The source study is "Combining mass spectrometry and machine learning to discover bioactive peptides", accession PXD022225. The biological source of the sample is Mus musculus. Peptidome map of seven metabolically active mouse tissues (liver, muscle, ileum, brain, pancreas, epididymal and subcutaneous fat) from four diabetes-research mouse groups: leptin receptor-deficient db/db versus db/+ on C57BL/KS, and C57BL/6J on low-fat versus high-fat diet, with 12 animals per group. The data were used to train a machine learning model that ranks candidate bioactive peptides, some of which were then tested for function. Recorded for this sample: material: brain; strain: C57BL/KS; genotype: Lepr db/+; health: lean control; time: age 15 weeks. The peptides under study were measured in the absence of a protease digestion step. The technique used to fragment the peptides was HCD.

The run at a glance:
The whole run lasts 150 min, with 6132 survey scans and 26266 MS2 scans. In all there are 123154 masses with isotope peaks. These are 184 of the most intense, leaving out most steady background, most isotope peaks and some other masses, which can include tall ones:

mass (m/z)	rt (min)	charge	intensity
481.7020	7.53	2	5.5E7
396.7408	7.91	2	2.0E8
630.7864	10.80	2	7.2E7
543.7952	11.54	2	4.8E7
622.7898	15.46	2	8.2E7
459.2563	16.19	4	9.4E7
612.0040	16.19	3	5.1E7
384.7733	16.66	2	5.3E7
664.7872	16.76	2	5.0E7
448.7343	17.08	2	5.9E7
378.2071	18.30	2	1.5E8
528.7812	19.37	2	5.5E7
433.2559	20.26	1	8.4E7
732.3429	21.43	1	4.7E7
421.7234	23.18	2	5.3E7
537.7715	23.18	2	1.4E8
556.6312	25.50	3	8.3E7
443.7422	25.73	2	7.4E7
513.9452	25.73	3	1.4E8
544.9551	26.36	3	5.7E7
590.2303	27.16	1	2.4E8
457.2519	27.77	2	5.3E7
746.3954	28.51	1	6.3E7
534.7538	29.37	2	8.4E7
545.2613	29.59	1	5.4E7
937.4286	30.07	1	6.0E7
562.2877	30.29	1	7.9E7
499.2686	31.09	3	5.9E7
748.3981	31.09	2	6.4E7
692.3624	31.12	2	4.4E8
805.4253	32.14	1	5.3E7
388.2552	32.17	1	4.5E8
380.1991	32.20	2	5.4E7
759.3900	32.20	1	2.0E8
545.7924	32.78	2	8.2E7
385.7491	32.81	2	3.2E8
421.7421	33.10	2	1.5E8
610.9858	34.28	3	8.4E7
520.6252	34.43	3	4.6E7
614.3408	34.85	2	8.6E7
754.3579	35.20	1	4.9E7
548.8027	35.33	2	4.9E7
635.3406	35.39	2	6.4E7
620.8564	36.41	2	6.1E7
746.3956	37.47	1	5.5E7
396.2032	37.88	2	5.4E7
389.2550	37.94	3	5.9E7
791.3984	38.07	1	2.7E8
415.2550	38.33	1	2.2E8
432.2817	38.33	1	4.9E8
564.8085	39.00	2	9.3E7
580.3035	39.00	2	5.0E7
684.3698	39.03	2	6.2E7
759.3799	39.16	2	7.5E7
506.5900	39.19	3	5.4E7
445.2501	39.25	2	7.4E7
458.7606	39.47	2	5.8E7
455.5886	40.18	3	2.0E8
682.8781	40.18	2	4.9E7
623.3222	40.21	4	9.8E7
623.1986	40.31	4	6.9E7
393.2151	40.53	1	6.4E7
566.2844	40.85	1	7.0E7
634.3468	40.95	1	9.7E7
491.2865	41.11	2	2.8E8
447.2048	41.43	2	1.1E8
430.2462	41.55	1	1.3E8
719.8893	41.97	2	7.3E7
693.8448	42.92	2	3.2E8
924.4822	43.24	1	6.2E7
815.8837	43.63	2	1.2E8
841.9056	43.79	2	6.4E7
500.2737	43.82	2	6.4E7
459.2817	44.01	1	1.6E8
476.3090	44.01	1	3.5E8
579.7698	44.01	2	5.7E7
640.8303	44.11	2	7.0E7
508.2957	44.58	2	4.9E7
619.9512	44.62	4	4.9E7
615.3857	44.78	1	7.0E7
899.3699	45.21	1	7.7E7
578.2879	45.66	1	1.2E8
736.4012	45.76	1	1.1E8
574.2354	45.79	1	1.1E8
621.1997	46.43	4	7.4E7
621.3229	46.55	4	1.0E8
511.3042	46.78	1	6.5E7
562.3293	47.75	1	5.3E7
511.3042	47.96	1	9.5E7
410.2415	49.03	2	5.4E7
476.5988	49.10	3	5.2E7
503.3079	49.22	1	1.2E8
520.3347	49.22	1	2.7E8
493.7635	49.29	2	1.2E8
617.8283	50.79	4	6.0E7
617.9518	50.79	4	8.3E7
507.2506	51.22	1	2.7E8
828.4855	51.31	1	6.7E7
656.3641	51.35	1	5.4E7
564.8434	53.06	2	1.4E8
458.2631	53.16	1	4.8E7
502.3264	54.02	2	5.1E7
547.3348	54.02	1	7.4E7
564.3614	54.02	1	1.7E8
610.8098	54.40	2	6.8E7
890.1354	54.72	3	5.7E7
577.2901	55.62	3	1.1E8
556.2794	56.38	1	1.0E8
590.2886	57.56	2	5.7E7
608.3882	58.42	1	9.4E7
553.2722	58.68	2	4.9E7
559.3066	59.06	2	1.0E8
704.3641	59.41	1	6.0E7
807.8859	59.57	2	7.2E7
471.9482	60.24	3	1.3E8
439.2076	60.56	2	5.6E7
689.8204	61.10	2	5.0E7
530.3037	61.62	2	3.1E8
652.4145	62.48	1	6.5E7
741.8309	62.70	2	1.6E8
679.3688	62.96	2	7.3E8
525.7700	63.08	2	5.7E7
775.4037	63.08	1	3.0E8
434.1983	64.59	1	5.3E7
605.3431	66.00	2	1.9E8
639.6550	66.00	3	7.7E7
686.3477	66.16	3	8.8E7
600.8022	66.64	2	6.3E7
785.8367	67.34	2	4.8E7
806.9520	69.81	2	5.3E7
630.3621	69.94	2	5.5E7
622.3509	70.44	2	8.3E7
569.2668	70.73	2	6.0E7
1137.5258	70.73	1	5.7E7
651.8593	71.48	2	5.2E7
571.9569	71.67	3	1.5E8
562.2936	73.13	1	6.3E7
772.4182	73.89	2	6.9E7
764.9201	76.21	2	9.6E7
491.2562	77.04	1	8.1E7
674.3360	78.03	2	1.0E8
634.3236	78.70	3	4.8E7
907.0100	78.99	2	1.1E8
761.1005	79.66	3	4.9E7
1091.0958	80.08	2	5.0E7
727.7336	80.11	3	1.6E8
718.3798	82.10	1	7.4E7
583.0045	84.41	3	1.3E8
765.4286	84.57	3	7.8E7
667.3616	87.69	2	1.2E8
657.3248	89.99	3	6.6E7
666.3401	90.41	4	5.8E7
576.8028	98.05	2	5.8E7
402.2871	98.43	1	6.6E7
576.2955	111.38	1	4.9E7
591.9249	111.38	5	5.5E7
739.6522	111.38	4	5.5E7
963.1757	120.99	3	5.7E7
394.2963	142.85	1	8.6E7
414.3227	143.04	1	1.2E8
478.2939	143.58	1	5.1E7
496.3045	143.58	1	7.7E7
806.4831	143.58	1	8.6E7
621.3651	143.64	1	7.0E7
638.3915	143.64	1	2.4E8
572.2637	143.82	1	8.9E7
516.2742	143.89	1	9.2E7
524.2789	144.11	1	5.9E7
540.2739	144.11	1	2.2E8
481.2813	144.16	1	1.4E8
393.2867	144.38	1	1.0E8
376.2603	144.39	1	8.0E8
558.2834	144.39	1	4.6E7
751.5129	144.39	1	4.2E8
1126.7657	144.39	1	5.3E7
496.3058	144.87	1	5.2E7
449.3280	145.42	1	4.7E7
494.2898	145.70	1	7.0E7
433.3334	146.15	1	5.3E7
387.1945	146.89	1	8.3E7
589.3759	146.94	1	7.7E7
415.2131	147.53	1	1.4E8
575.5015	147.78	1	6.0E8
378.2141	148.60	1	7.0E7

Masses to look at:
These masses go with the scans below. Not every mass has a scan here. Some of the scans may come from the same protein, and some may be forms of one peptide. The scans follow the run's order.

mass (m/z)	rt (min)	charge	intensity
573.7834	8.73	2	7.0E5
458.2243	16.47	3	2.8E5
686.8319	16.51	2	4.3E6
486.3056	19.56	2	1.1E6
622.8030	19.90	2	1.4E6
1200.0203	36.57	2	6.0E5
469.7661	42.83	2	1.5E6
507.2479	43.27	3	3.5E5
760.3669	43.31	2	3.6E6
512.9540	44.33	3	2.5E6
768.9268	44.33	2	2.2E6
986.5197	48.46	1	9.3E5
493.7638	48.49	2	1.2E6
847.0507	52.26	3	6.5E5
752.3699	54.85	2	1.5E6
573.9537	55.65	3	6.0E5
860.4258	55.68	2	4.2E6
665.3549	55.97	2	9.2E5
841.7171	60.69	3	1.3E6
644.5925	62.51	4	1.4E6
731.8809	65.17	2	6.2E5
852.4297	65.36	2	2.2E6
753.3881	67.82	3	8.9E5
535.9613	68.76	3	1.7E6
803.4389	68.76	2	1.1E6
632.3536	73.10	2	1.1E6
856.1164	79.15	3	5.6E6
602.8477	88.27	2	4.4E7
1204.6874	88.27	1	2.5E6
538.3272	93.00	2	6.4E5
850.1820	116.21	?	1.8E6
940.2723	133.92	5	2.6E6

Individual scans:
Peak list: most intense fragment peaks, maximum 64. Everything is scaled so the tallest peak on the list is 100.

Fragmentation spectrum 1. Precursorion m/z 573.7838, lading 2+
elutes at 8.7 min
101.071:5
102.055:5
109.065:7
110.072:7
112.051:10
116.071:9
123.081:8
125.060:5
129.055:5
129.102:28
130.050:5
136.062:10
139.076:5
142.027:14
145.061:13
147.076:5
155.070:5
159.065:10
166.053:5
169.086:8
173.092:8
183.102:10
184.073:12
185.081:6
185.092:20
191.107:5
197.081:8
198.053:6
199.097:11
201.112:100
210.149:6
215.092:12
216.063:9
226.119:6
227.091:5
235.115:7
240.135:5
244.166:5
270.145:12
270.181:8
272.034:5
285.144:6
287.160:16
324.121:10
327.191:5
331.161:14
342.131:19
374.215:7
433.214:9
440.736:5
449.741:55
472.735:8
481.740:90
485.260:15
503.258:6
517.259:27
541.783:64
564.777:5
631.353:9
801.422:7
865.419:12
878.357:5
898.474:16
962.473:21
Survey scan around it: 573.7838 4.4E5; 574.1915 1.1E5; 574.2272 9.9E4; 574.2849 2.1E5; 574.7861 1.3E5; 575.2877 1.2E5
Assigned peaks: [(374.215, "y3 +RQA"), (503.258, "y4 +E"), (631.353, "y5 +K"), (865.419, "y7 +SM[Oxidation]"), (433.214, "y7++"), (962.473, "y8 +P"), (481.740, "y8++"), (517.259, "y9++ +A"), (185.092, "b2 +[Acetyl]-AA"), (801.422, "y7-CH4SO"), (898.474, "y8-CH4SO"), (449.741, "y8-CH4SO++"), (472.735, "y8-H2O++"), (485.260, "y9-CH4SO++"), (541.783, "parent-CH4SO++"), (564.777, "parent-H2O++"), (101.071, "immonium Q"), (102.055, "immonium E")]
Best match: [Acetyl]-AAPSM[Oxidation]KERQA
Certainty: high, 99%

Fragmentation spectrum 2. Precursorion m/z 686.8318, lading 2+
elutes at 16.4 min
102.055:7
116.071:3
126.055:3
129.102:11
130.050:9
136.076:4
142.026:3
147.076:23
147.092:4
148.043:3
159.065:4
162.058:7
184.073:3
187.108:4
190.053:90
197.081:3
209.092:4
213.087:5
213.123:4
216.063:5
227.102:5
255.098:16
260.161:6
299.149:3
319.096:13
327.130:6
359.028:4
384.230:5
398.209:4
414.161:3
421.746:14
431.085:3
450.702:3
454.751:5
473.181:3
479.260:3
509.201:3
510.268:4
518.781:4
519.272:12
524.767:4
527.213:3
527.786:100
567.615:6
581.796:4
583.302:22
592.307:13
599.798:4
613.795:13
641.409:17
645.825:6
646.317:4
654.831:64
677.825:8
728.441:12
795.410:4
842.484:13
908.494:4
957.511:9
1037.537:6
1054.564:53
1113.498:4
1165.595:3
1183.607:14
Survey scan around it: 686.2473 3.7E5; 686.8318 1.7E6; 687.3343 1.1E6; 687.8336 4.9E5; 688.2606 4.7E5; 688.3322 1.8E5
Assigned peaks: [(147.076, "y1 +Q"), (260.161, "y2 +I"), (641.409, "y5 +PRK"), (728.441, "y6 +S"), (842.484, "y7 +N"), (421.746, "y7++"), (957.511, "y8 +D"), (479.260, "y8++"), (1054.564, "y9 +P"), (527.786, "y9++"), (1183.607, "y10 +E"), (592.307, "y10++"), (190.053, "b1 +[Acetyl]-M[Oxidation]"), (319.096, "b2 +E"), (1113.498, "b9"), (613.795, "b10++ +I"), (130.050, "y1-NH3"), (1037.537, "y9-NH3"), (518.781, "y9-H2O++"), (519.272, "y9-NH3++"), (1165.595, "y10-H2O"), (583.302, "y10-H2O++"), (255.098, "b2-CH4SO"), (162.058, "a1"), (654.831, "parent-CH4SO++"), (677.825, "parent-H2O++"), (209.092, "int EP-H2O"), (213.087, "int PD"), (227.102, "int EP"), (327.130, "int PDN"), (414.161, "int PDNS"), (102.055, "immonium E")]
Best match: [Acetyl]-M[Oxidation]EPDNSPRKIQ
Certainty: high, 99%

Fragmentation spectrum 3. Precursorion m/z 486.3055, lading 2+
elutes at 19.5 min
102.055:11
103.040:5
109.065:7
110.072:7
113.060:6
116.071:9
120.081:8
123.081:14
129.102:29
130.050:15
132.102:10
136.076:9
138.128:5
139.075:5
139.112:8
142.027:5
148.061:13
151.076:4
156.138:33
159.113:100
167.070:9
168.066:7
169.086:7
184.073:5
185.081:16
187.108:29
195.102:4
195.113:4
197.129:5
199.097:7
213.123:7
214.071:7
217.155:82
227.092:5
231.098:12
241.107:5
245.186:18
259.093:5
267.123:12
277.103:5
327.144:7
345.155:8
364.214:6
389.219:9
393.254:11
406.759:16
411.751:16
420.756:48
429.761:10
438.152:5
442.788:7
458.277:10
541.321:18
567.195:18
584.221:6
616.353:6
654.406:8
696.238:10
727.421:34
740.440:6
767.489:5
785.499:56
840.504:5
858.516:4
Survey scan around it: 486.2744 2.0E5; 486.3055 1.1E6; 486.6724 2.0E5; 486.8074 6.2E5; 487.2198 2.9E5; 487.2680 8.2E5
Assigned peaks: [(132.102, "y1 +I"), (245.186, "y2 +L"), (785.499, "y7"), (393.254, "y7++"), (442.788, "y8++ +V"), (187.108, "b2 +SV"), (727.421, "b7"), (364.214, "b7++"), (840.504, "b8 +L"), (420.756, "b8++"), (411.751, "b8-H2O++"), (159.113, "a2")]
Best match: SVGQRAKLI
Certainty: fairly high, 95%

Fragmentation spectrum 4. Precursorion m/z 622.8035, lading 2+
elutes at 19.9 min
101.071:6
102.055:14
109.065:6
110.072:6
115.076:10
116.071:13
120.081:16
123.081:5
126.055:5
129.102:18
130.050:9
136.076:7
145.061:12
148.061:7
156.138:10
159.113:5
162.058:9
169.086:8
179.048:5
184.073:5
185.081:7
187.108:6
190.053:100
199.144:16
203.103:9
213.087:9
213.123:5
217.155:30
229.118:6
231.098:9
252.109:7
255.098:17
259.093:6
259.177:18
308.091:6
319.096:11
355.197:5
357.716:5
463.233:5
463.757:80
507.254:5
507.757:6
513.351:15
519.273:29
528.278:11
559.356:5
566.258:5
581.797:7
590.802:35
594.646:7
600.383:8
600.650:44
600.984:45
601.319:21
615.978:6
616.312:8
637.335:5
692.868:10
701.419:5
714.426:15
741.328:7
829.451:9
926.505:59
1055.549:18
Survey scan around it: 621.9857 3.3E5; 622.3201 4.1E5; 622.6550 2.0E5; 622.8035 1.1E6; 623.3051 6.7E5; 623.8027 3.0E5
Relative to scan 2, the neutral mass is about 128.06 Da lighter. Shared peaks include scan 2's b1 and b2. Shifted by that mass, divided by the ion's charge: that scan's y5 to 513.351 (y4 here), y6 to 600.383 (y5 here), y7 to 714.426 (y6 here), y7++ to 357.716 (y6++ here), y8 to 829.451 (y7 here).
Assigned peaks: [(513.351, "y4"), (600.383, "y5 +S"), (714.426, "y6 +N"), (357.716, "y6++"), (829.451, "y7 +D"), (926.505, "y8 +P"), (463.757, "y8++"), (1055.549, "y9 +E"), (528.278, "y9++"), (190.053, "b1 +[Acetyl]-M[Oxidation]"), (319.096, "b2 +E"), (519.273, "y9-H2O++"), (255.098, "b2-CH4SO"), (162.058, "a1"), (590.802, "parent-CH4SO++"), (213.087, "int PD"), (102.055, "immonium E")]
Best match: [Acetyl]-M[Oxidation]EPDNSPRKI
Certainty: high, 99%

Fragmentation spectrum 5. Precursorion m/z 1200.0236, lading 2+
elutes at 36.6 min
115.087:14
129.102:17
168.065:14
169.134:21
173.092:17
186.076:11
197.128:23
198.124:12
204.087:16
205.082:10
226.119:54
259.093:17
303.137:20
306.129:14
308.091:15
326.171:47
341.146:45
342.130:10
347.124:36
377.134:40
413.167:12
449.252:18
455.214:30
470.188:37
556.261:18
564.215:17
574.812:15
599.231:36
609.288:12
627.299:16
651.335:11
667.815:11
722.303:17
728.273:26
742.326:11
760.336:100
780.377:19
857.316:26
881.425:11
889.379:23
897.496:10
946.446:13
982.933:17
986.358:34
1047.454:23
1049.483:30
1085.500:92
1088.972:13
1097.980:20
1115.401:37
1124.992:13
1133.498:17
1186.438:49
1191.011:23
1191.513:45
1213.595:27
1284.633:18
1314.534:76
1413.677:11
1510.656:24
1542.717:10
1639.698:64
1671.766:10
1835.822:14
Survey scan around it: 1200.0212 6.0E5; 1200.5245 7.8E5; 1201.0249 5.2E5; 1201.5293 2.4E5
Assigned peaks: [(205.082, "y2 +AD"), (306.129, "y3 +T"), (564.215, "y5 +EE"), (760.336, "y7 +PV"), (889.379, "y8 +E"), (1085.500, "y10 +PV"), (1213.595, "y11 +K"), (1284.633, "y12 +A"), (1413.677, "y13 +E"), (1542.717, "y14 +E"), (1671.766, "y15 +E"), (226.119, "b2 +PQ"), (341.146, "b3 +D"), (470.188, "b4 +E"), (599.231, "b5 +E"), (728.273, "b6 +E"), (857.316, "b7 +E"), (986.358, "b8 +E"), (1115.401, "b9 +E"), (1186.438, "b10 +A"), (1314.534, "b11 +K"), (1510.656, "b13 +PV"), (1639.698, "b14 +E"), (1835.822, "b16 +PV"), (982.933, "b17++ +E"), (1047.454, "b18++ +E"), (1097.980, "b19++ +T"), (1133.498, "b20++ +A"), (742.326, "y7-H2O"), (1088.972, "b19-H2O++"), (1124.992, "b20-NH3++"), (198.124, "a2"), (1191.011, "parent-H2O++"), (1191.513, "parent-NH3++"), (169.134, "int PV-CO"), (173.092, "int TA"), (197.128, "int PV"), (259.093, "int EE"), (326.171, "int PVE"), (455.214, "int EPVE"), (556.261, "int PVEET"), (627.299, "int PVEETA"), (651.335, "int PVEPVE")]
Best match: PQDEEEEEEAKPVEPVEETAD
Certainty: high, 99%

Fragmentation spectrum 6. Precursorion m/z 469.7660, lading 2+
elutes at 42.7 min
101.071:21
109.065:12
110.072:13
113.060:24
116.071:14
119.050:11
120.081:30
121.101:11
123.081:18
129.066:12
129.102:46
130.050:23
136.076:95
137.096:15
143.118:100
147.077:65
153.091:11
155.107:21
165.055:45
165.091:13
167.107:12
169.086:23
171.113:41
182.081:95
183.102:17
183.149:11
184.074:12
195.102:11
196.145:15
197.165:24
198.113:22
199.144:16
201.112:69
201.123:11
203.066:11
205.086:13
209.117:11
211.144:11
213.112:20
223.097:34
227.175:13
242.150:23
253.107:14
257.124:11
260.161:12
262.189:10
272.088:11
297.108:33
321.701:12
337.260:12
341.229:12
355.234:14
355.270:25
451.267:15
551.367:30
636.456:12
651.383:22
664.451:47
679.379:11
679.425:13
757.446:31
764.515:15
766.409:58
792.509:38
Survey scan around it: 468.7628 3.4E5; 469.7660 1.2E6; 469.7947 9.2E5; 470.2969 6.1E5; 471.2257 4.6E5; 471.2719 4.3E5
Assigned peaks: [(182.081, "y1 +Y"), (297.108, "y2 +D"), (355.270, "b3 +KLI"), (757.446, "b7"), (337.260, "b3-H2O"), (136.076, "immonium Y")]
Best match: KLIISSDY
Certainty: fairly high, 90%

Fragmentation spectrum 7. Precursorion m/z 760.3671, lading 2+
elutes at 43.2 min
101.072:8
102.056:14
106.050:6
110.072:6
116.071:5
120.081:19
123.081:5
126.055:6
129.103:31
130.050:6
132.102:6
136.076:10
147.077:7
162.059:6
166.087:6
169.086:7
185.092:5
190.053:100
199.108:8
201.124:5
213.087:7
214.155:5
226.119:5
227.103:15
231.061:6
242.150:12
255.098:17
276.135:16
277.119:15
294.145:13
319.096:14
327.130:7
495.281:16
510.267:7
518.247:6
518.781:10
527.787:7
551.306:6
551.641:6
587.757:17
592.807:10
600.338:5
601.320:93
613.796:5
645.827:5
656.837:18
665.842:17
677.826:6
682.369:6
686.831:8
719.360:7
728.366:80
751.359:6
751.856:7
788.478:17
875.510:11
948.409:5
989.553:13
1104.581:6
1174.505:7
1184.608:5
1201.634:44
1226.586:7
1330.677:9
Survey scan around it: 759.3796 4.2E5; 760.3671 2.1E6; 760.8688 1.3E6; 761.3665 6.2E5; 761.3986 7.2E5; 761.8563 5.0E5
Compared with scan 2, this peptide measures about 147.07 Da heavier. Shared peaks include scan 2's b1, b2 and b10++. Moved by the same mass, divided by the ion's charge: scan 2's y1 to 294.145 (y2 here), y5 to 788.478 (y6 here), y6 to 875.510 (y7 here), y7 to 989.553 (y8 here), y7++ to 495.281 (y8++ here).
Assigned peaks: [(166.087, "y1 +F"), (294.145, "y2 +Q"), (788.478, "y6"), (875.510, "y7 +S"), (989.553, "y8 +N"), (495.281, "y8++"), (1104.581, "y9 +D"), (1201.634, "y10 +P"), (601.320, "y10++"), (1330.677, "y11 +E"), (665.842, "y11++"), (190.053, "b1 +[Acetyl]-M[Oxidation]"), (319.096, "b2 +E"), (1226.586, "b10"), (613.796, "b10++"), (677.826, "b11++ +Q"), (276.135, "y2-H2O"), (277.119, "y2-NH3"), (1184.608, "y10-NH3"), (592.807, "y10-NH3++"), (656.837, "y11-H2O++"), (255.098, "b2-CH4SO"), (162.059, "a1"), (728.366, "parent-CH4SO++"), (751.359, "parent-H2O++"), (751.856, "parent-NH3++"), (185.092, "int SP"), (199.108, "int EP-CO"), (213.087, "int PD"), (214.155, "int IQ-CO"), (227.103, "int EP"), (242.150, "int IQ"), (327.130, "int PDN"), (101.072, "immonium Q"), (102.056, "immonium E"), (120.081, "immonium F")]
Best match: [Acetyl]-M[Oxidation]EPDNSPRKIQF
Certainty: high, 99%

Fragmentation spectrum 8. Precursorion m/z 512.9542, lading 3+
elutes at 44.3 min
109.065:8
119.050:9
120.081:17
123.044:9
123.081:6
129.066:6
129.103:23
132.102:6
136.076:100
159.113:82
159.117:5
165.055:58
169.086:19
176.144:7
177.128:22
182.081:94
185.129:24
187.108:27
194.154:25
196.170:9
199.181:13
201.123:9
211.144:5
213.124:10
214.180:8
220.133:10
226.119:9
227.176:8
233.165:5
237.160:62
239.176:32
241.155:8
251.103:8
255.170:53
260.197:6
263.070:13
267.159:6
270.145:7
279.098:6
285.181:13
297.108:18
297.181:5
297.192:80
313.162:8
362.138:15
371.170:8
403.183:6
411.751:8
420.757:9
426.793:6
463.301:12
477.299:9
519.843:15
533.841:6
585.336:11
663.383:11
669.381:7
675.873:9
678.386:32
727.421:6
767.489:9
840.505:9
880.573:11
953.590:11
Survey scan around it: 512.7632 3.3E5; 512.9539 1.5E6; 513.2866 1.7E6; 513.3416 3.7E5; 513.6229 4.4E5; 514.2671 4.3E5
Against scan 3, the neutral mass is about 565.24 Da heavier. The peaks in common include scan 3's b2, b7, b8 and b8++. Moved by the same mass, divided by the ion's charge: scan 3's y7++ to 675.873 (y12++ here).
Assigned peaks: [(182.081, "y1 +Y"), (297.108, "y2 +D"), (675.873, "y12++"), (187.108, "b2 +SV"), (727.421, "b7"), (840.505, "b8 +L"), (420.757, "b8++"), (953.590, "b9 +I"), (477.299, "b9++"), (533.841, "b10++ +I"), (678.386, "b13++ +SSD"), (279.098, "y2-H2O"), (226.119, "b3-H2O"), (411.751, "b8-H2O++"), (669.381, "b13-H2O++"), (159.113, "a2"), (403.183, "int ISSD"), (136.076, "immonium Y")]
Best match: SVGQRAKLIISSDY
Certainty: high, 99%

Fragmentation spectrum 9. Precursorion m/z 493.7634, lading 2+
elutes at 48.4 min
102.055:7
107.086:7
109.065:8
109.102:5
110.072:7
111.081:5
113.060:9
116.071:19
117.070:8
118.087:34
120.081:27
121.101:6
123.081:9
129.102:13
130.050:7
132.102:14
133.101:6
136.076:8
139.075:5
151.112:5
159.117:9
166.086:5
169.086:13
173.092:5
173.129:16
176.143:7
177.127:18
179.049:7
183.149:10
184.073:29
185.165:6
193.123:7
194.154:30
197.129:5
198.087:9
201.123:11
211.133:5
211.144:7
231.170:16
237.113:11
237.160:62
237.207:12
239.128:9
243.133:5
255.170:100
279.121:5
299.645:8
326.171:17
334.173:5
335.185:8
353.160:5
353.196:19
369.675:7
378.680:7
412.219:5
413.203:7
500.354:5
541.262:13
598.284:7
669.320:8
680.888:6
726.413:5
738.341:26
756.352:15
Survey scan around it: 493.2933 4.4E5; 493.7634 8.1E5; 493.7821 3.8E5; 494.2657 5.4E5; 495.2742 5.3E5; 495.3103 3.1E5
Assigned peaks: [(118.087, "y1 +V"), (231.170, "y2 +L"), (211.144, "b2 +PL"), (326.171, "b3 +D"), (413.203, "b4 +S"), (541.262, "b5 +Q"), (598.284, "b6 +G"), (669.320, "b7 +A"), (756.352, "b8 +S"), (738.341, "b8-H2O"), (183.149, "a2")]
Best match: PLDSQGASLV
Certainty: high, 99%

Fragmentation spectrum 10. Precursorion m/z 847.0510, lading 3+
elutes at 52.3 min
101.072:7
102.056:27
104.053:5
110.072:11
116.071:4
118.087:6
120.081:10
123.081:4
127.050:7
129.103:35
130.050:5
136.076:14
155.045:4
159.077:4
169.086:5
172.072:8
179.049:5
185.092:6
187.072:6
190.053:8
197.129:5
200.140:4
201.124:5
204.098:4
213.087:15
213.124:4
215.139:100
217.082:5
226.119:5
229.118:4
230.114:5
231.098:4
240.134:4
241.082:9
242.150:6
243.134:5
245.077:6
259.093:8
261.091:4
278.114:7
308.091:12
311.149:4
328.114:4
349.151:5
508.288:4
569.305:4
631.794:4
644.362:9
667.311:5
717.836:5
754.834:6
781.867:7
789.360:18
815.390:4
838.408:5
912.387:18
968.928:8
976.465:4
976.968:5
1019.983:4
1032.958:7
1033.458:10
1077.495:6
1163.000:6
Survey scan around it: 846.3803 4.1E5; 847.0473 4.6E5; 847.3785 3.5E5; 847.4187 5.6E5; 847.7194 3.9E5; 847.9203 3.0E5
Assigned peaks: [(118.087, "y1 +V"), (215.139, "y2 +P"), (754.834, "b14++"), (912.387, "b17++ +GEE"), (968.928, "b18++ +L"), (1032.958, "b19++ +Q"), (1163.000, "b21++ +ME"), (197.129, "y2-H2O"), (240.134, "b3-H2O"), (101.072, "immonium Q"), (102.056, "immonium E"), (104.053, "immonium M"), (110.072, "immonium H"), (120.081, "immonium F"), (1033.458, "b19++ iso1")]
Best match: IGSHAAFHQM[Oxidation]EPADGEELQMEPV
Certainty: fairly high, 90%

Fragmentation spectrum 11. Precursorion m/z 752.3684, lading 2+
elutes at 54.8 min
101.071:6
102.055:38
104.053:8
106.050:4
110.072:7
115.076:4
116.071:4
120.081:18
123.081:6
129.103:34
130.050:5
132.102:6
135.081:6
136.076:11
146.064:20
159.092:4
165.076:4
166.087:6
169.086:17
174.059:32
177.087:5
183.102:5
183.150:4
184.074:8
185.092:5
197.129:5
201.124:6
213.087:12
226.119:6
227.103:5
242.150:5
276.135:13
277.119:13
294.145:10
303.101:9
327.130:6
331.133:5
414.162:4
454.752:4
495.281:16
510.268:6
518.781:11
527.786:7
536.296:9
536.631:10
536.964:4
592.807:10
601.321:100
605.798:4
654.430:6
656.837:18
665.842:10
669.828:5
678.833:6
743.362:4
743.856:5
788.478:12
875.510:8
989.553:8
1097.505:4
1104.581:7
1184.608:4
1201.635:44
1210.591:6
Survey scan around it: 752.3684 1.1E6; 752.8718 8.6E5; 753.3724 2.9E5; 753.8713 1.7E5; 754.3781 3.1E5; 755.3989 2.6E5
Against scan 7, the neutral mass is about 16.00 Da lighter. Shared peaks include scan 7's y6, y7, y8, y8++, y9, y10, y10++ and y11++. Moved by the same mass, divided by the ion's charge: scan 7's b1 to 174.059, b2 to 303.101, b10 to 1210.591, b10++ to 605.798, b11++ to 669.828.
Assigned peaks: [(166.087, "y1 +F"), (294.145, "y2 +Q"), (788.478, "y6"), (875.510, "y7 +S"), (989.553, "y8 +N"), (495.281, "y8++"), (1104.581, "y9 +D"), (1201.635, "y10 +P"), (601.321, "y10++"), (665.842, "y11++ +E"), (174.059, "b1 +[Acetyl]-M"), (303.101, "b2 +E"), (1097.505, "b9"), (1210.591, "b10 +I"), (605.798, "b10++"), (669.828, "b11++ +Q"), (276.135, "y2-H2O"), (277.119, "y2-NH3"), (1184.608, "y10-NH3"), (592.807, "y10-NH3++"), (656.837, "y11-H2O++"), (146.064, "a1"), (743.362, "parent-H2O++"), (743.856, "parent-NH3++"), (185.092, "int SP"), (213.087, "int PD"), (227.103, "int EP"), (242.150, "int IQ"), (327.130, "int PDN"), (414.162, "int PDNS"), (101.071, "immonium Q"), (102.055, "immonium E"), (104.053, "immonium M"), (120.081, "immonium F")]
Best match: [Acetyl]-MEPDNSPRKIQF
Certainty: high, 99%

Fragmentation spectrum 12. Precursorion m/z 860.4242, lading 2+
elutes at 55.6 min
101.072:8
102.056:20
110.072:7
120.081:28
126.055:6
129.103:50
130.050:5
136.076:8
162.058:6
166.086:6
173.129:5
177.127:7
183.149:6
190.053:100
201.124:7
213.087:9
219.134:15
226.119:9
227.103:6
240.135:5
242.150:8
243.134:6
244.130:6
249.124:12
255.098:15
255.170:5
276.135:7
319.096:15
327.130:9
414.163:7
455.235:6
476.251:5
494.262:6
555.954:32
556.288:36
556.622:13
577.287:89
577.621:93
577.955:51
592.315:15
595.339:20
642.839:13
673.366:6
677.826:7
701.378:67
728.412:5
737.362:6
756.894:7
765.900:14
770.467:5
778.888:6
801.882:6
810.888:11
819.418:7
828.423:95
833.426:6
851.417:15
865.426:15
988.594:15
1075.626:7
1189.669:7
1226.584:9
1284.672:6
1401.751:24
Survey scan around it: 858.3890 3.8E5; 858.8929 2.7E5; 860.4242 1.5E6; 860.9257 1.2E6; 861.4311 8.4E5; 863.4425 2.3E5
Against scan 7, this peptide measures about 200.11 Da heavier. Shared peaks include that scan's b1, b2, b10 and b11++. Shifted by that mass, divided by the ion's charge: that scan's y2 to 494.262 (y4 here), y6 to 988.594 (y8 here), y7 to 1075.626 (y9 here), y8 to 1189.669 (y10 here), y8++ to 595.339 (y10++ here).
Assigned peaks: [(219.134, "y2 +TV"), (494.262, "y4 +QF"), (988.594, "y8"), (1075.626, "y9 +S"), (1189.669, "y10 +N"), (595.339, "y10++"), (1401.751, "y12 +PD"), (701.378, "y12++"), (765.900, "y13++ +E"), (190.053, "b1 +[Acetyl]-M[Oxidation]"), (319.096, "b2 +E"), (1226.584, "b10"), (677.826, "b11++ +Q"), (801.882, "b13++ +FT"), (201.124, "y2-H2O"), (476.251, "y4-H2O"), (756.894, "y13-H2O++"), (255.098, "b2-CH4SO"), (162.058, "a1"), (828.423, "parent-CH4SO++"), (851.417, "parent-H2O++"), (327.130, "int PDN"), (414.163, "int PDNS"), (455.235, "int NSPR"), (770.467, "int PRKIQF"), (101.072, "immonium Q"), (102.056, "immonium E"), (120.081, "immonium F")]
Best match: [Acetyl]-M[Oxidation]EPDNSPRKIQFTV
Certainty: high, 99%

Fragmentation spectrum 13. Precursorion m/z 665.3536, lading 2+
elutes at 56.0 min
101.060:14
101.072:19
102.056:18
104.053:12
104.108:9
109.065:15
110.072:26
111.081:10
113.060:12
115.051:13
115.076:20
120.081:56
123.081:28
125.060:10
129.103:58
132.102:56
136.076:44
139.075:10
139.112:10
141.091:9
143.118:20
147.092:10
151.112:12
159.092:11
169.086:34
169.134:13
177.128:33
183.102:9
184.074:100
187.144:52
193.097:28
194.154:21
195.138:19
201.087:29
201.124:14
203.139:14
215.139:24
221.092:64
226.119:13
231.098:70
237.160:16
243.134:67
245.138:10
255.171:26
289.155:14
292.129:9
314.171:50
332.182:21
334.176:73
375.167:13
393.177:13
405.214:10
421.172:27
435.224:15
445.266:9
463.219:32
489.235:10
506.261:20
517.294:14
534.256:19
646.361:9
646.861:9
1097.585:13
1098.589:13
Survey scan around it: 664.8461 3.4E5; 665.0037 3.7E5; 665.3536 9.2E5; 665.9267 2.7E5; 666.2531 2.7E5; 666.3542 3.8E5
Assigned peaks: none made
Best match: no reliable match

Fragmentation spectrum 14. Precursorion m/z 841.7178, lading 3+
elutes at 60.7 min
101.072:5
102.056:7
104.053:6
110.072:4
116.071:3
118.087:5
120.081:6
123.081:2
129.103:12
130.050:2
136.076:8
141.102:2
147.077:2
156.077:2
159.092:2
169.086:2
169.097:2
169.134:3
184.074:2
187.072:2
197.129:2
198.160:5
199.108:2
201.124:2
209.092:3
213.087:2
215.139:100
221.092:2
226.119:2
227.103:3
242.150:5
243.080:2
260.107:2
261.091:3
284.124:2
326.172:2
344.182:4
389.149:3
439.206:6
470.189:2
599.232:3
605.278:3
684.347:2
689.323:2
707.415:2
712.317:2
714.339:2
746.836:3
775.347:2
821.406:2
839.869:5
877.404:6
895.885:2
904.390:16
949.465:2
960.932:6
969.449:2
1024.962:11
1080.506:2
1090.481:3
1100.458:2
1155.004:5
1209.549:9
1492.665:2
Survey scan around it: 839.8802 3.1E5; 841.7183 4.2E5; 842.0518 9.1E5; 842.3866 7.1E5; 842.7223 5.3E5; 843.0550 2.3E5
Compared with scan 10, this peptide measures about 16.00 Da lighter. The peaks in common include that scan's y1 and y2. Shifted by that mass, divided by the ion's charge: scan 10's b14++ to 746.836, b17++ to 904.390, b18++ to 960.932, b19++ to 1024.962, b21++ to 1155.004.
Assigned peaks: [(118.087, "y1 +V"), (215.139, "y2 +P"), (344.182, "y3 +E"), (684.347, "b7"), (821.406, "b8 +H"), (949.465, "b9 +Q"), (1080.506, "b10 +M"), (1209.549, "b11 +E"), (605.278, "b11++"), (689.323, "b13++ +PA"), (1492.665, "b14 +D"), (746.836, "b14++"), (775.347, "b15++ +G"), (839.869, "b16++ +E"), (904.390, "b17++ +E"), (960.932, "b18++ +L"), (1024.962, "b19++ +Q"), (1090.481, "b20++ +M"), (1155.004, "b21++ +E"), (197.129, "y2-H2O"), (326.172, "y3-H2O"), (895.885, "b17-NH3++"), (141.102, "int PA-CO"), (169.097, "int PA"), (187.072, "int AD"), (199.108, "int EP-CO"), (209.092, "int EP-H2O"), (227.103, "int EP"), (242.150, "int LQ"), (243.080, "int ME-H2O"), (260.107, "int QM"), (261.091, "int ME"), (284.124, "int PAD"), (389.149, "int QME"), (470.189, "int PADGE"), (599.232, "int PADGEE"), (101.072, "immonium Q"), (102.056, "immonium E"), (104.053, "immonium M"), (110.072, "immonium H"), (120.081, "immonium F")]
Best match: IGSHAAFHQMEPADGEELQMEPV
Certainty: high, 99%

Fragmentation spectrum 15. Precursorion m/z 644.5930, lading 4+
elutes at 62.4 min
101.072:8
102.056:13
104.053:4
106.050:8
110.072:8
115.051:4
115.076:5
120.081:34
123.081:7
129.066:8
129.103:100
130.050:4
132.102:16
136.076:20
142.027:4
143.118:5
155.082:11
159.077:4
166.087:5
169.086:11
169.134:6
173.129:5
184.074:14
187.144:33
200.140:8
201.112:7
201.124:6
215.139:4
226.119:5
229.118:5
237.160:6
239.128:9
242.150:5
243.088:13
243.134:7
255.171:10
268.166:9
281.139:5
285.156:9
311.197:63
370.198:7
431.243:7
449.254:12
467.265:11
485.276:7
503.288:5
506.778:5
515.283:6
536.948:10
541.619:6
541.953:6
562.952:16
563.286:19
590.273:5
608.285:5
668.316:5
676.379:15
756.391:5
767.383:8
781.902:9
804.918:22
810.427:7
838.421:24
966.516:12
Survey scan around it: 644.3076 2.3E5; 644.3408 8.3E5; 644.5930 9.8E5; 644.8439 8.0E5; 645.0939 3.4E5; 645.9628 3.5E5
Assigned peaks: none made
Best match: no confident match

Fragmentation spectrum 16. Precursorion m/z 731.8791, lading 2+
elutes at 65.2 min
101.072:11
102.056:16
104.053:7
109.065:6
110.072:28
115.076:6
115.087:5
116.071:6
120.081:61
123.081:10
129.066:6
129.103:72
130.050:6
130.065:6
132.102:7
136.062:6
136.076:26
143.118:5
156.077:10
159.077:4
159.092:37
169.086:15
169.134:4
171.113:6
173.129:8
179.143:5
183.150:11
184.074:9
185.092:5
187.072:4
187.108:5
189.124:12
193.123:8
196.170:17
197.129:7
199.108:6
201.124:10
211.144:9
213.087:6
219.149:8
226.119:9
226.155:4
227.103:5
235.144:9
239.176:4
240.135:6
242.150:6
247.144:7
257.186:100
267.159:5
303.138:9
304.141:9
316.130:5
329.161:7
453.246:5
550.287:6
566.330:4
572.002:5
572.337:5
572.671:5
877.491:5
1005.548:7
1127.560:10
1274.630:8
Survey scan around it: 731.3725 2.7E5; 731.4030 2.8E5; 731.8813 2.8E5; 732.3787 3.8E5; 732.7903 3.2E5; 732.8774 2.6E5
Assigned peaks: [(189.124, "y2 +VA"), (877.491, "y8"), (1005.548, "y9 +Q"), (329.161, "b3 +AAW"), (1127.560, "b10"), (1274.630, "b11 +F"), (171.113, "y2-H2O"), (115.087, "a2"), (101.072, "immonium Q"), (102.056, "immonium E"), (120.081, "immonium F"), (159.092, "immonium W")]
Best match: AAWEQQGRSLFVA
Certainty: fairly high, 90%

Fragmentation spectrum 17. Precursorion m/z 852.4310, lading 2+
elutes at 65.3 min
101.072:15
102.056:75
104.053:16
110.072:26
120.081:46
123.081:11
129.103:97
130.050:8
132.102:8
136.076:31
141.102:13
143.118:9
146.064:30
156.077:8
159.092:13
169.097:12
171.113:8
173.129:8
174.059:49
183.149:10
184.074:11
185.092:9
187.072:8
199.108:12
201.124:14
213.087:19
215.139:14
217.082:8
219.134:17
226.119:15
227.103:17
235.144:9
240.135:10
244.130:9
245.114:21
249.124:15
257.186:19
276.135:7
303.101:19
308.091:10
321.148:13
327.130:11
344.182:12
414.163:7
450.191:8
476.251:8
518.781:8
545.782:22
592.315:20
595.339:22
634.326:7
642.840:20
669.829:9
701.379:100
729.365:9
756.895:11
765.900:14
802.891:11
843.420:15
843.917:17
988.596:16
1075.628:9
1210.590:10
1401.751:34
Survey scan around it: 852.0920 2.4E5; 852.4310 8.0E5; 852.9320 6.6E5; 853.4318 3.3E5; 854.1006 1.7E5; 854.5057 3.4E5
Compared with scan 12, this peptide measures about 15.99 Da lighter. Recurring here: that scan's y2, y8, y9, y10++, y12, y12++ and y13++. Moved by the same mass, divided by the ion's charge: that scan's b2 to 303.101, b10 to 1210.590, b11++ to 669.829.
Assigned peaks: [(219.134, "y2 +TV"), (988.596, "y8"), (1075.628, "y9 +S"), (595.339, "y10++ +N"), (1401.751, "y12 +PD"), (701.379, "y12++"), (765.900, "y13++ +E"), (174.059, "b1 +[Acetyl]-M"), (303.101, "b2 +E"), (1210.590, "b10"), (669.829, "b11++ +Q"), (201.124, "y2-H2O"), (476.251, "y4-H2O"), (756.895, "y13-H2O++"), (146.064, "a1"), (843.420, "parent-H2O++"), (843.917, "parent-NH3++"), (327.130, "int PDN"), (414.163, "int PDNS"), (101.072, "immonium Q"), (102.056, "immonium E"), (104.053, "immonium M"), (120.081, "immonium F")]
Best match: [Acetyl]-MEPDNSPRKIQFTV
Certainty: high, 99%

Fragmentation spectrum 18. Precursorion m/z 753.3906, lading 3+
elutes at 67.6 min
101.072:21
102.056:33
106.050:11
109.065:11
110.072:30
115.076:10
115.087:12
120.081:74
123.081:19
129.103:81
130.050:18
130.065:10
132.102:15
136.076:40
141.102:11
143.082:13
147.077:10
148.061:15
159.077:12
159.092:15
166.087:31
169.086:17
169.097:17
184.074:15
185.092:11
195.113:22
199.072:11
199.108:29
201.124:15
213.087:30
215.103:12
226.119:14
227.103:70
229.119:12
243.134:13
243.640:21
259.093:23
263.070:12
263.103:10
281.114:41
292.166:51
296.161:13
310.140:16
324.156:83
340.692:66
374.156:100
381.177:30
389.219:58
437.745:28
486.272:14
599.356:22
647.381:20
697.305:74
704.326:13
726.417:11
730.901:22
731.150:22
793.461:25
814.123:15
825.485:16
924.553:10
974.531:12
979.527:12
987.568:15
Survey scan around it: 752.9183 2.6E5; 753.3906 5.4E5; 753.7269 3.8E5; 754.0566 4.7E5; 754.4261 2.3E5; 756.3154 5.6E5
Assigned peaks: [(148.061, "y1 +E"), (374.156, "y3 +PE"), (697.305, "y6 +PPE"), (195.113, "b2 +PP"), (292.166, "b3 +P"), (389.219, "b4 +P"), (486.272, "b5 +P"), (130.050, "y1-H2O"), (259.093, "y2-H2O"), (310.140, "int PDP"), (324.156, "int PPE"), (381.177, "int PDPA"), (599.356, "int PPPPPL"), (102.056, "immonium E")]
Best match: PPPPPPPPPPPLPDPAPPEPEE
Certainty: fairly high, 90%

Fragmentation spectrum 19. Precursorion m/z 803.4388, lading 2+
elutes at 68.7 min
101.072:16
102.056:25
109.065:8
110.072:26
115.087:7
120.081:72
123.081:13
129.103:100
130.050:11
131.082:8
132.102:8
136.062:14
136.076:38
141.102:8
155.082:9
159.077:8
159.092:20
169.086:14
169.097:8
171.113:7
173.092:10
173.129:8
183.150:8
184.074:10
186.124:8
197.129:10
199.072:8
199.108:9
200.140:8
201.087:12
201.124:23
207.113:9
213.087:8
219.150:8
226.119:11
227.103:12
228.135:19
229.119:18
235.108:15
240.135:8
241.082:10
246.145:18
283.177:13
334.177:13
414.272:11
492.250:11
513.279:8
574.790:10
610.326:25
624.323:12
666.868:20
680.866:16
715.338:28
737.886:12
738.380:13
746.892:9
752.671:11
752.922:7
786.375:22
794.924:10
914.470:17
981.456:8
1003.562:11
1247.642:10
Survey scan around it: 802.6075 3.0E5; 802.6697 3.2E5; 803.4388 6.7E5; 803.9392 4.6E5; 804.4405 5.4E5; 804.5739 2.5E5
Assigned peaks: [(132.102, "y1 +L"), (246.145, "y2 +N"), (513.279, "b5"), (715.338, "b7 +SD"), (786.375, "b8 +A"), (914.470, "b9 +K"), (574.790, "b11++ +SF"), (1247.642, "b12 +V"), (624.323, "b12++"), (680.866, "b13++ +L"), (737.886, "b14++ +N"), (228.135, "y2-H2O"), (229.119, "y2-NH3"), (492.250, "b10-H2O++"), (794.924, "parent-NH3++"), (334.177, "int SFV"), (102.056, "immonium E"), (120.081, "immonium F")]
Best match: RGEVASDAKSFVLNL
Certainty: high, 99%

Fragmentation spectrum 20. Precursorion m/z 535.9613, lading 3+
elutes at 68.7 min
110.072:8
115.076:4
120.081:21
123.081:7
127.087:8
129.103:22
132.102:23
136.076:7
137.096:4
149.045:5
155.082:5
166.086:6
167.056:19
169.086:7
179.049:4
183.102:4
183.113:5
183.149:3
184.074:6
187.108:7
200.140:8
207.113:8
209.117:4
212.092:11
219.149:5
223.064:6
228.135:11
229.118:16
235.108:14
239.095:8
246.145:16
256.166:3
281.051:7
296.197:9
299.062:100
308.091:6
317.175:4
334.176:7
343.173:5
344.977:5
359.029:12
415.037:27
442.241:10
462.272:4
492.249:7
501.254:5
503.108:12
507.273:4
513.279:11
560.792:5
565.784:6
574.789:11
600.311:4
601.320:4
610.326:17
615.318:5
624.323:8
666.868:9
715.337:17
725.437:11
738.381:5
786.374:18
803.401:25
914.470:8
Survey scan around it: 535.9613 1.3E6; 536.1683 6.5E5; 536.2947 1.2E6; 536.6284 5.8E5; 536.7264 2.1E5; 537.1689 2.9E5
Same neutral mass as scan 19, at another charge and at about the same time. The peaks in common include scan 19's b5, b7, b8, b9, b11++, b12++, y1 and y2.
Assigned peaks: [(132.102, "y1 +L"), (246.145, "y2 +N"), (343.173, "b3 +RGE"), (442.241, "b4 +V"), (513.279, "b5 +A"), (600.311, "b6 +S"), (715.337, "b7 +D"), (786.374, "b8 +A"), (914.470, "b9 +K"), (501.254, "b10++ +S"), (574.789, "b11++ +F"), (624.323, "b12++ +V"), (228.135, "y2-H2O"), (229.118, "y2-NH3"), (492.249, "b10-H2O++"), (565.784, "b11-H2O++"), (615.318, "b12-H2O++"), (334.176, "int SFV"), (462.272, "int KSFV"), (120.081, "immonium F")]
Best match: RGEVASDAKSFVLNL
Certainty: high, 99%

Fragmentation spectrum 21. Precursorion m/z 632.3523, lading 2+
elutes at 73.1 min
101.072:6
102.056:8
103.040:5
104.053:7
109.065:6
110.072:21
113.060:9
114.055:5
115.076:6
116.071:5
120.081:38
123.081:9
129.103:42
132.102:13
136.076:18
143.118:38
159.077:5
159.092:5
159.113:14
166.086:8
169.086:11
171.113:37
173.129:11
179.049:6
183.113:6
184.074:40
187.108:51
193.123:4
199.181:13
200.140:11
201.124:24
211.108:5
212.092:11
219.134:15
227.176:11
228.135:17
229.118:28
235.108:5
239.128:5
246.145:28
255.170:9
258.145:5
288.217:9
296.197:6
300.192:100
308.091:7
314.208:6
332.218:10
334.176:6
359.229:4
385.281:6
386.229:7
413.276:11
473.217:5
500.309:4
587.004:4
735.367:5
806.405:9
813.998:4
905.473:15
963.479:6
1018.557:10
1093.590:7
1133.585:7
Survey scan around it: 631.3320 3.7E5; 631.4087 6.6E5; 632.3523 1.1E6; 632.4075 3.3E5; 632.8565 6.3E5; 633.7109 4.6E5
Compared with scan 20, the neutral mass is about 342.17 Da lighter. The peaks in common include that scan's y1 and y2. Shifted by that mass: that scan's b5 to 171.113 (b2 here), b6 to 258.145 (b3 here).
Assigned peaks: [(132.102, "y1 +L"), (246.145, "y2 +N"), (359.229, "y3 +L"), (1093.590, "y10"), (171.113, "b2 +VA"), (258.145, "b3 +S"), (806.405, "b8"), (905.473, "b9 +V"), (1018.557, "b10 +L"), (228.135, "y2-H2O"), (229.118, "y2-NH3"), (143.118, "a2"), (334.176, "int SFV"), (120.081, "immonium F")]
Best match: VASDAKSFVLNL
Certainty: high, 99%

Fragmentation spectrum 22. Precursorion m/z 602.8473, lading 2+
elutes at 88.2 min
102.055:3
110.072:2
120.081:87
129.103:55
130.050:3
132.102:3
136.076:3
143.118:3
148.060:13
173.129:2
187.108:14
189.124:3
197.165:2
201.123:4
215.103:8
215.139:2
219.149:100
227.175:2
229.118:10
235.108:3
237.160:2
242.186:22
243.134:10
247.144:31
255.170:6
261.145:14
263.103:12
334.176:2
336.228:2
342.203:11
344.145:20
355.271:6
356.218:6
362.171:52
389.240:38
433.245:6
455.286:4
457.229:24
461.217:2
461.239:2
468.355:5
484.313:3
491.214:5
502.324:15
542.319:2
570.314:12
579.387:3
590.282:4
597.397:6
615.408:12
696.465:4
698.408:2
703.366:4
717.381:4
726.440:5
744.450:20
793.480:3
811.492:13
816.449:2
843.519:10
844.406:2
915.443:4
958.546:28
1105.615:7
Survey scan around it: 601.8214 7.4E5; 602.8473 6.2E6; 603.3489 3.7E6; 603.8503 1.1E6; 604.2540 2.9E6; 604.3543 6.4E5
Assigned peaks: [(148.060, "y1 +E"), (261.145, "y2 +L"), (389.240, "y3 +K"), (502.324, "y4 +L"), (615.408, "y5 +L"), (744.450, "y6 +E"), (843.519, "y7 +V"), (958.546, "y8 +D"), (1105.615, "y9 +F"), (247.144, "b2 +VF"), (362.171, "b3 +D"), (461.239, "b4 +V"), (590.282, "b5 +E"), (703.366, "b6 +L"), (816.449, "b7 +L"), (130.050, "y1-H2O"), (243.134, "y2-H2O"), (484.313, "y4-H2O"), (597.397, "y5-H2O"), (726.440, "y6-H2O"), (219.149, "a2"), (334.176, "a3"), (433.245, "a4"), (187.108, "int DV-CO"), (201.123, "int VE-CO"), (215.103, "int DV"), (227.175, "int LL"), (229.118, "int VE"), (235.108, "int FD-CO"), (242.186, "int LK"), (263.103, "int FD"), (342.203, "int VEL"), (344.145, "int DVE"), (355.271, "int LLK"), (356.218, "int ELL"), (455.286, "int VELL"), (457.229, "int DVEL"), (468.355, "int LLKL"), (491.214, "int FDVE"), (102.055, "immonium E"), (120.081, "immonium F")]
Best match: VFDVELLKLE
Certainty: high, 99%

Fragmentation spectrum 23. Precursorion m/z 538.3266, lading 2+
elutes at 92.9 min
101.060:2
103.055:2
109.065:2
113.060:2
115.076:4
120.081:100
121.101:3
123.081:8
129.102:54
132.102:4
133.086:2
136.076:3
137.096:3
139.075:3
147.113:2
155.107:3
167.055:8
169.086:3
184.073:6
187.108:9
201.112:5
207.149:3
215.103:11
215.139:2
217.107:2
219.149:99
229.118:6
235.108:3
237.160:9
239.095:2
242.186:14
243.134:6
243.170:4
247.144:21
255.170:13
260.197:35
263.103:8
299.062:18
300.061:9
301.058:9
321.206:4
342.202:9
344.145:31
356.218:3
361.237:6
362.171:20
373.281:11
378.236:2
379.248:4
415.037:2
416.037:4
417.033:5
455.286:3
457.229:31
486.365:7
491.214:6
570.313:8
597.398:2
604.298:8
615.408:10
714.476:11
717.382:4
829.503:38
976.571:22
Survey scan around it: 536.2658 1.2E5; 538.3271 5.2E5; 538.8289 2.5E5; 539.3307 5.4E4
Against scan 22, this peptide measures about 129.04 Da lighter. Shared peaks include that scan's b2 and b3. Moved by the same mass: that scan's y2 to 132.102 (y1 here), y3 to 260.197 (y2 here), y4 to 373.281 (y3 here), y5 to 486.365 (y4 here), y6 to 615.408 (y5 here).
Assigned peaks: [(132.102, "y1 +L"), (260.197, "y2 +K"), (373.281, "y3 +L"), (486.365, "y4 +L"), (615.408, "y5 +E"), (714.476, "y6 +V"), (829.503, "y7 +D"), (976.571, "y8 +F"), (247.144, "b2 +VF"), (362.171, "b3 +D"), (242.186, "y2-H2O"), (243.170, "y2-NH3"), (597.398, "y5-H2O"), (219.149, "a2"), (187.108, "int DV-CO"), (215.103, "int DV"), (215.139, "int EL-CO"), (229.118, "int VE"), (235.108, "int FD-CO"), (243.134, "int EL"), (263.103, "int FD"), (342.202, "int VEL"), (344.145, "int DVE"), (356.218, "int ELL"), (455.286, "int VELL"), (457.229, "int DVEL"), (491.214, "int FDVE"), (120.081, "immonium F")]
Best match: VFDVELLKL
Certainty: high, 99%

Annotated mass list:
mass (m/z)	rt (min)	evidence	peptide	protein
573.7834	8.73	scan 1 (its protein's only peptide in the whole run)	[Acetyl]-AAPSM[Oxidation]KERQA	Coa6 (rests on one peptide)
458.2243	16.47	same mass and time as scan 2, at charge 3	[Acetyl]-M[Oxidation]EPDNSPRKIQ	Ppp1r1a
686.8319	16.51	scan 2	[Acetyl]-M[Oxidation]EPDNSPRKIQ	Ppp1r1a
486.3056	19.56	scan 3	SVGQRAKLI	Fkbp1a
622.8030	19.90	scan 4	[Acetyl]-M[Oxidation]EPDNSPRKI	Ppp1r1a
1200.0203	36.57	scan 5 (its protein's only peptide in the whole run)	PQDEEEEEEAKPVEPVEETAD	Chchd4 (rests on one peptide)
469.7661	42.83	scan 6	KLIISSDY	Fkbp1a
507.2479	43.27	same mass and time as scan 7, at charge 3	[Acetyl]-M[Oxidation]EPDNSPRKIQF	Ppp1r1a
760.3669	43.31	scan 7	[Acetyl]-M[Oxidation]EPDNSPRKIQF	Ppp1r1a
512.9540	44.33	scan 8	SVGQRAKLIISSDY	Fkbp1a
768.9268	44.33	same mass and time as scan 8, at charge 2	SVGQRAKLIISSDY	Fkbp1a
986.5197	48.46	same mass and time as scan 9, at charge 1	PLDSQGASLV	Ppp1r1a
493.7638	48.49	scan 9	PLDSQGASLV	Ppp1r1a
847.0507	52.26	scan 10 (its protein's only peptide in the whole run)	IGSHAAFHQM[Oxidation]EPADGEELQMEPV	Rabac1 (rests on one peptide)
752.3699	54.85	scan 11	[Acetyl]-MEPDNSPRKIQF	Ppp1r1a
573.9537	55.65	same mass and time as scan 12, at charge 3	[Acetyl]-M[Oxidation]EPDNSPRKIQFTV	Ppp1r1a
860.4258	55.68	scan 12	[Acetyl]-M[Oxidation]EPDNSPRKIQFTV	Ppp1r1a
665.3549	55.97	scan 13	not assigned	-
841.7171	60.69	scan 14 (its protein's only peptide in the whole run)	IGSHAAFHQMEPADGEELQMEPV	Rabac1 (rests on one peptide)
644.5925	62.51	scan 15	not assigned	-
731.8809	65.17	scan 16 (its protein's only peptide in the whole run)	AAWEQQGRSLFVA	RIKEN cDNA B630019K06 gene (Q7TNS5) (rests on one peptide)
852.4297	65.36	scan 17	[Acetyl]-MEPDNSPRKIQFTV	Ppp1r1a
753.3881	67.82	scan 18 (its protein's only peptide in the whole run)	PPPPPPPPPPPLPDPAPPEPEE	Srpk2 (rests on one peptide)
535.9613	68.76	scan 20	RGEVASDAKSFVLNL	Lgals1
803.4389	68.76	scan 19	RGEVASDAKSFVLNL	Lgals1
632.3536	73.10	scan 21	VASDAKSFVLNL	Lgals1
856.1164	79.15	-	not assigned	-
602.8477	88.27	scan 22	VFDVELLKLE	Fkbp1a
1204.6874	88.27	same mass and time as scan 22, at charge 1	VFDVELLKLE	Fkbp1a
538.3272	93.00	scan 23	VFDVELLKL	Fkbp1a
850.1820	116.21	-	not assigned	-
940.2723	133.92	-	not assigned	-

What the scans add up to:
- Scans 2, 4, 7, 9, 11, 12 and 17: 5 peptides of Protein phosphatase 1 regulatory subunit 1A (Ppp1r1a, Q9ERT9). These scans cover residues 1-14 and 162-171 of its 171 residues.
- Scans 3, 6, 8, 22 and 23: 5 peptides of Peptidyl-prolyl cis-trans isomerase FKBP1A (Fkbp1a, P26883). These scans cover residues 68-81 and 99-108 of its 108 residues.
- Scans 19, 20 and 21: 2 peptides of Galectin-1 (Lgals1, P16045). These scans cover residues 21-35 of its 135 residues.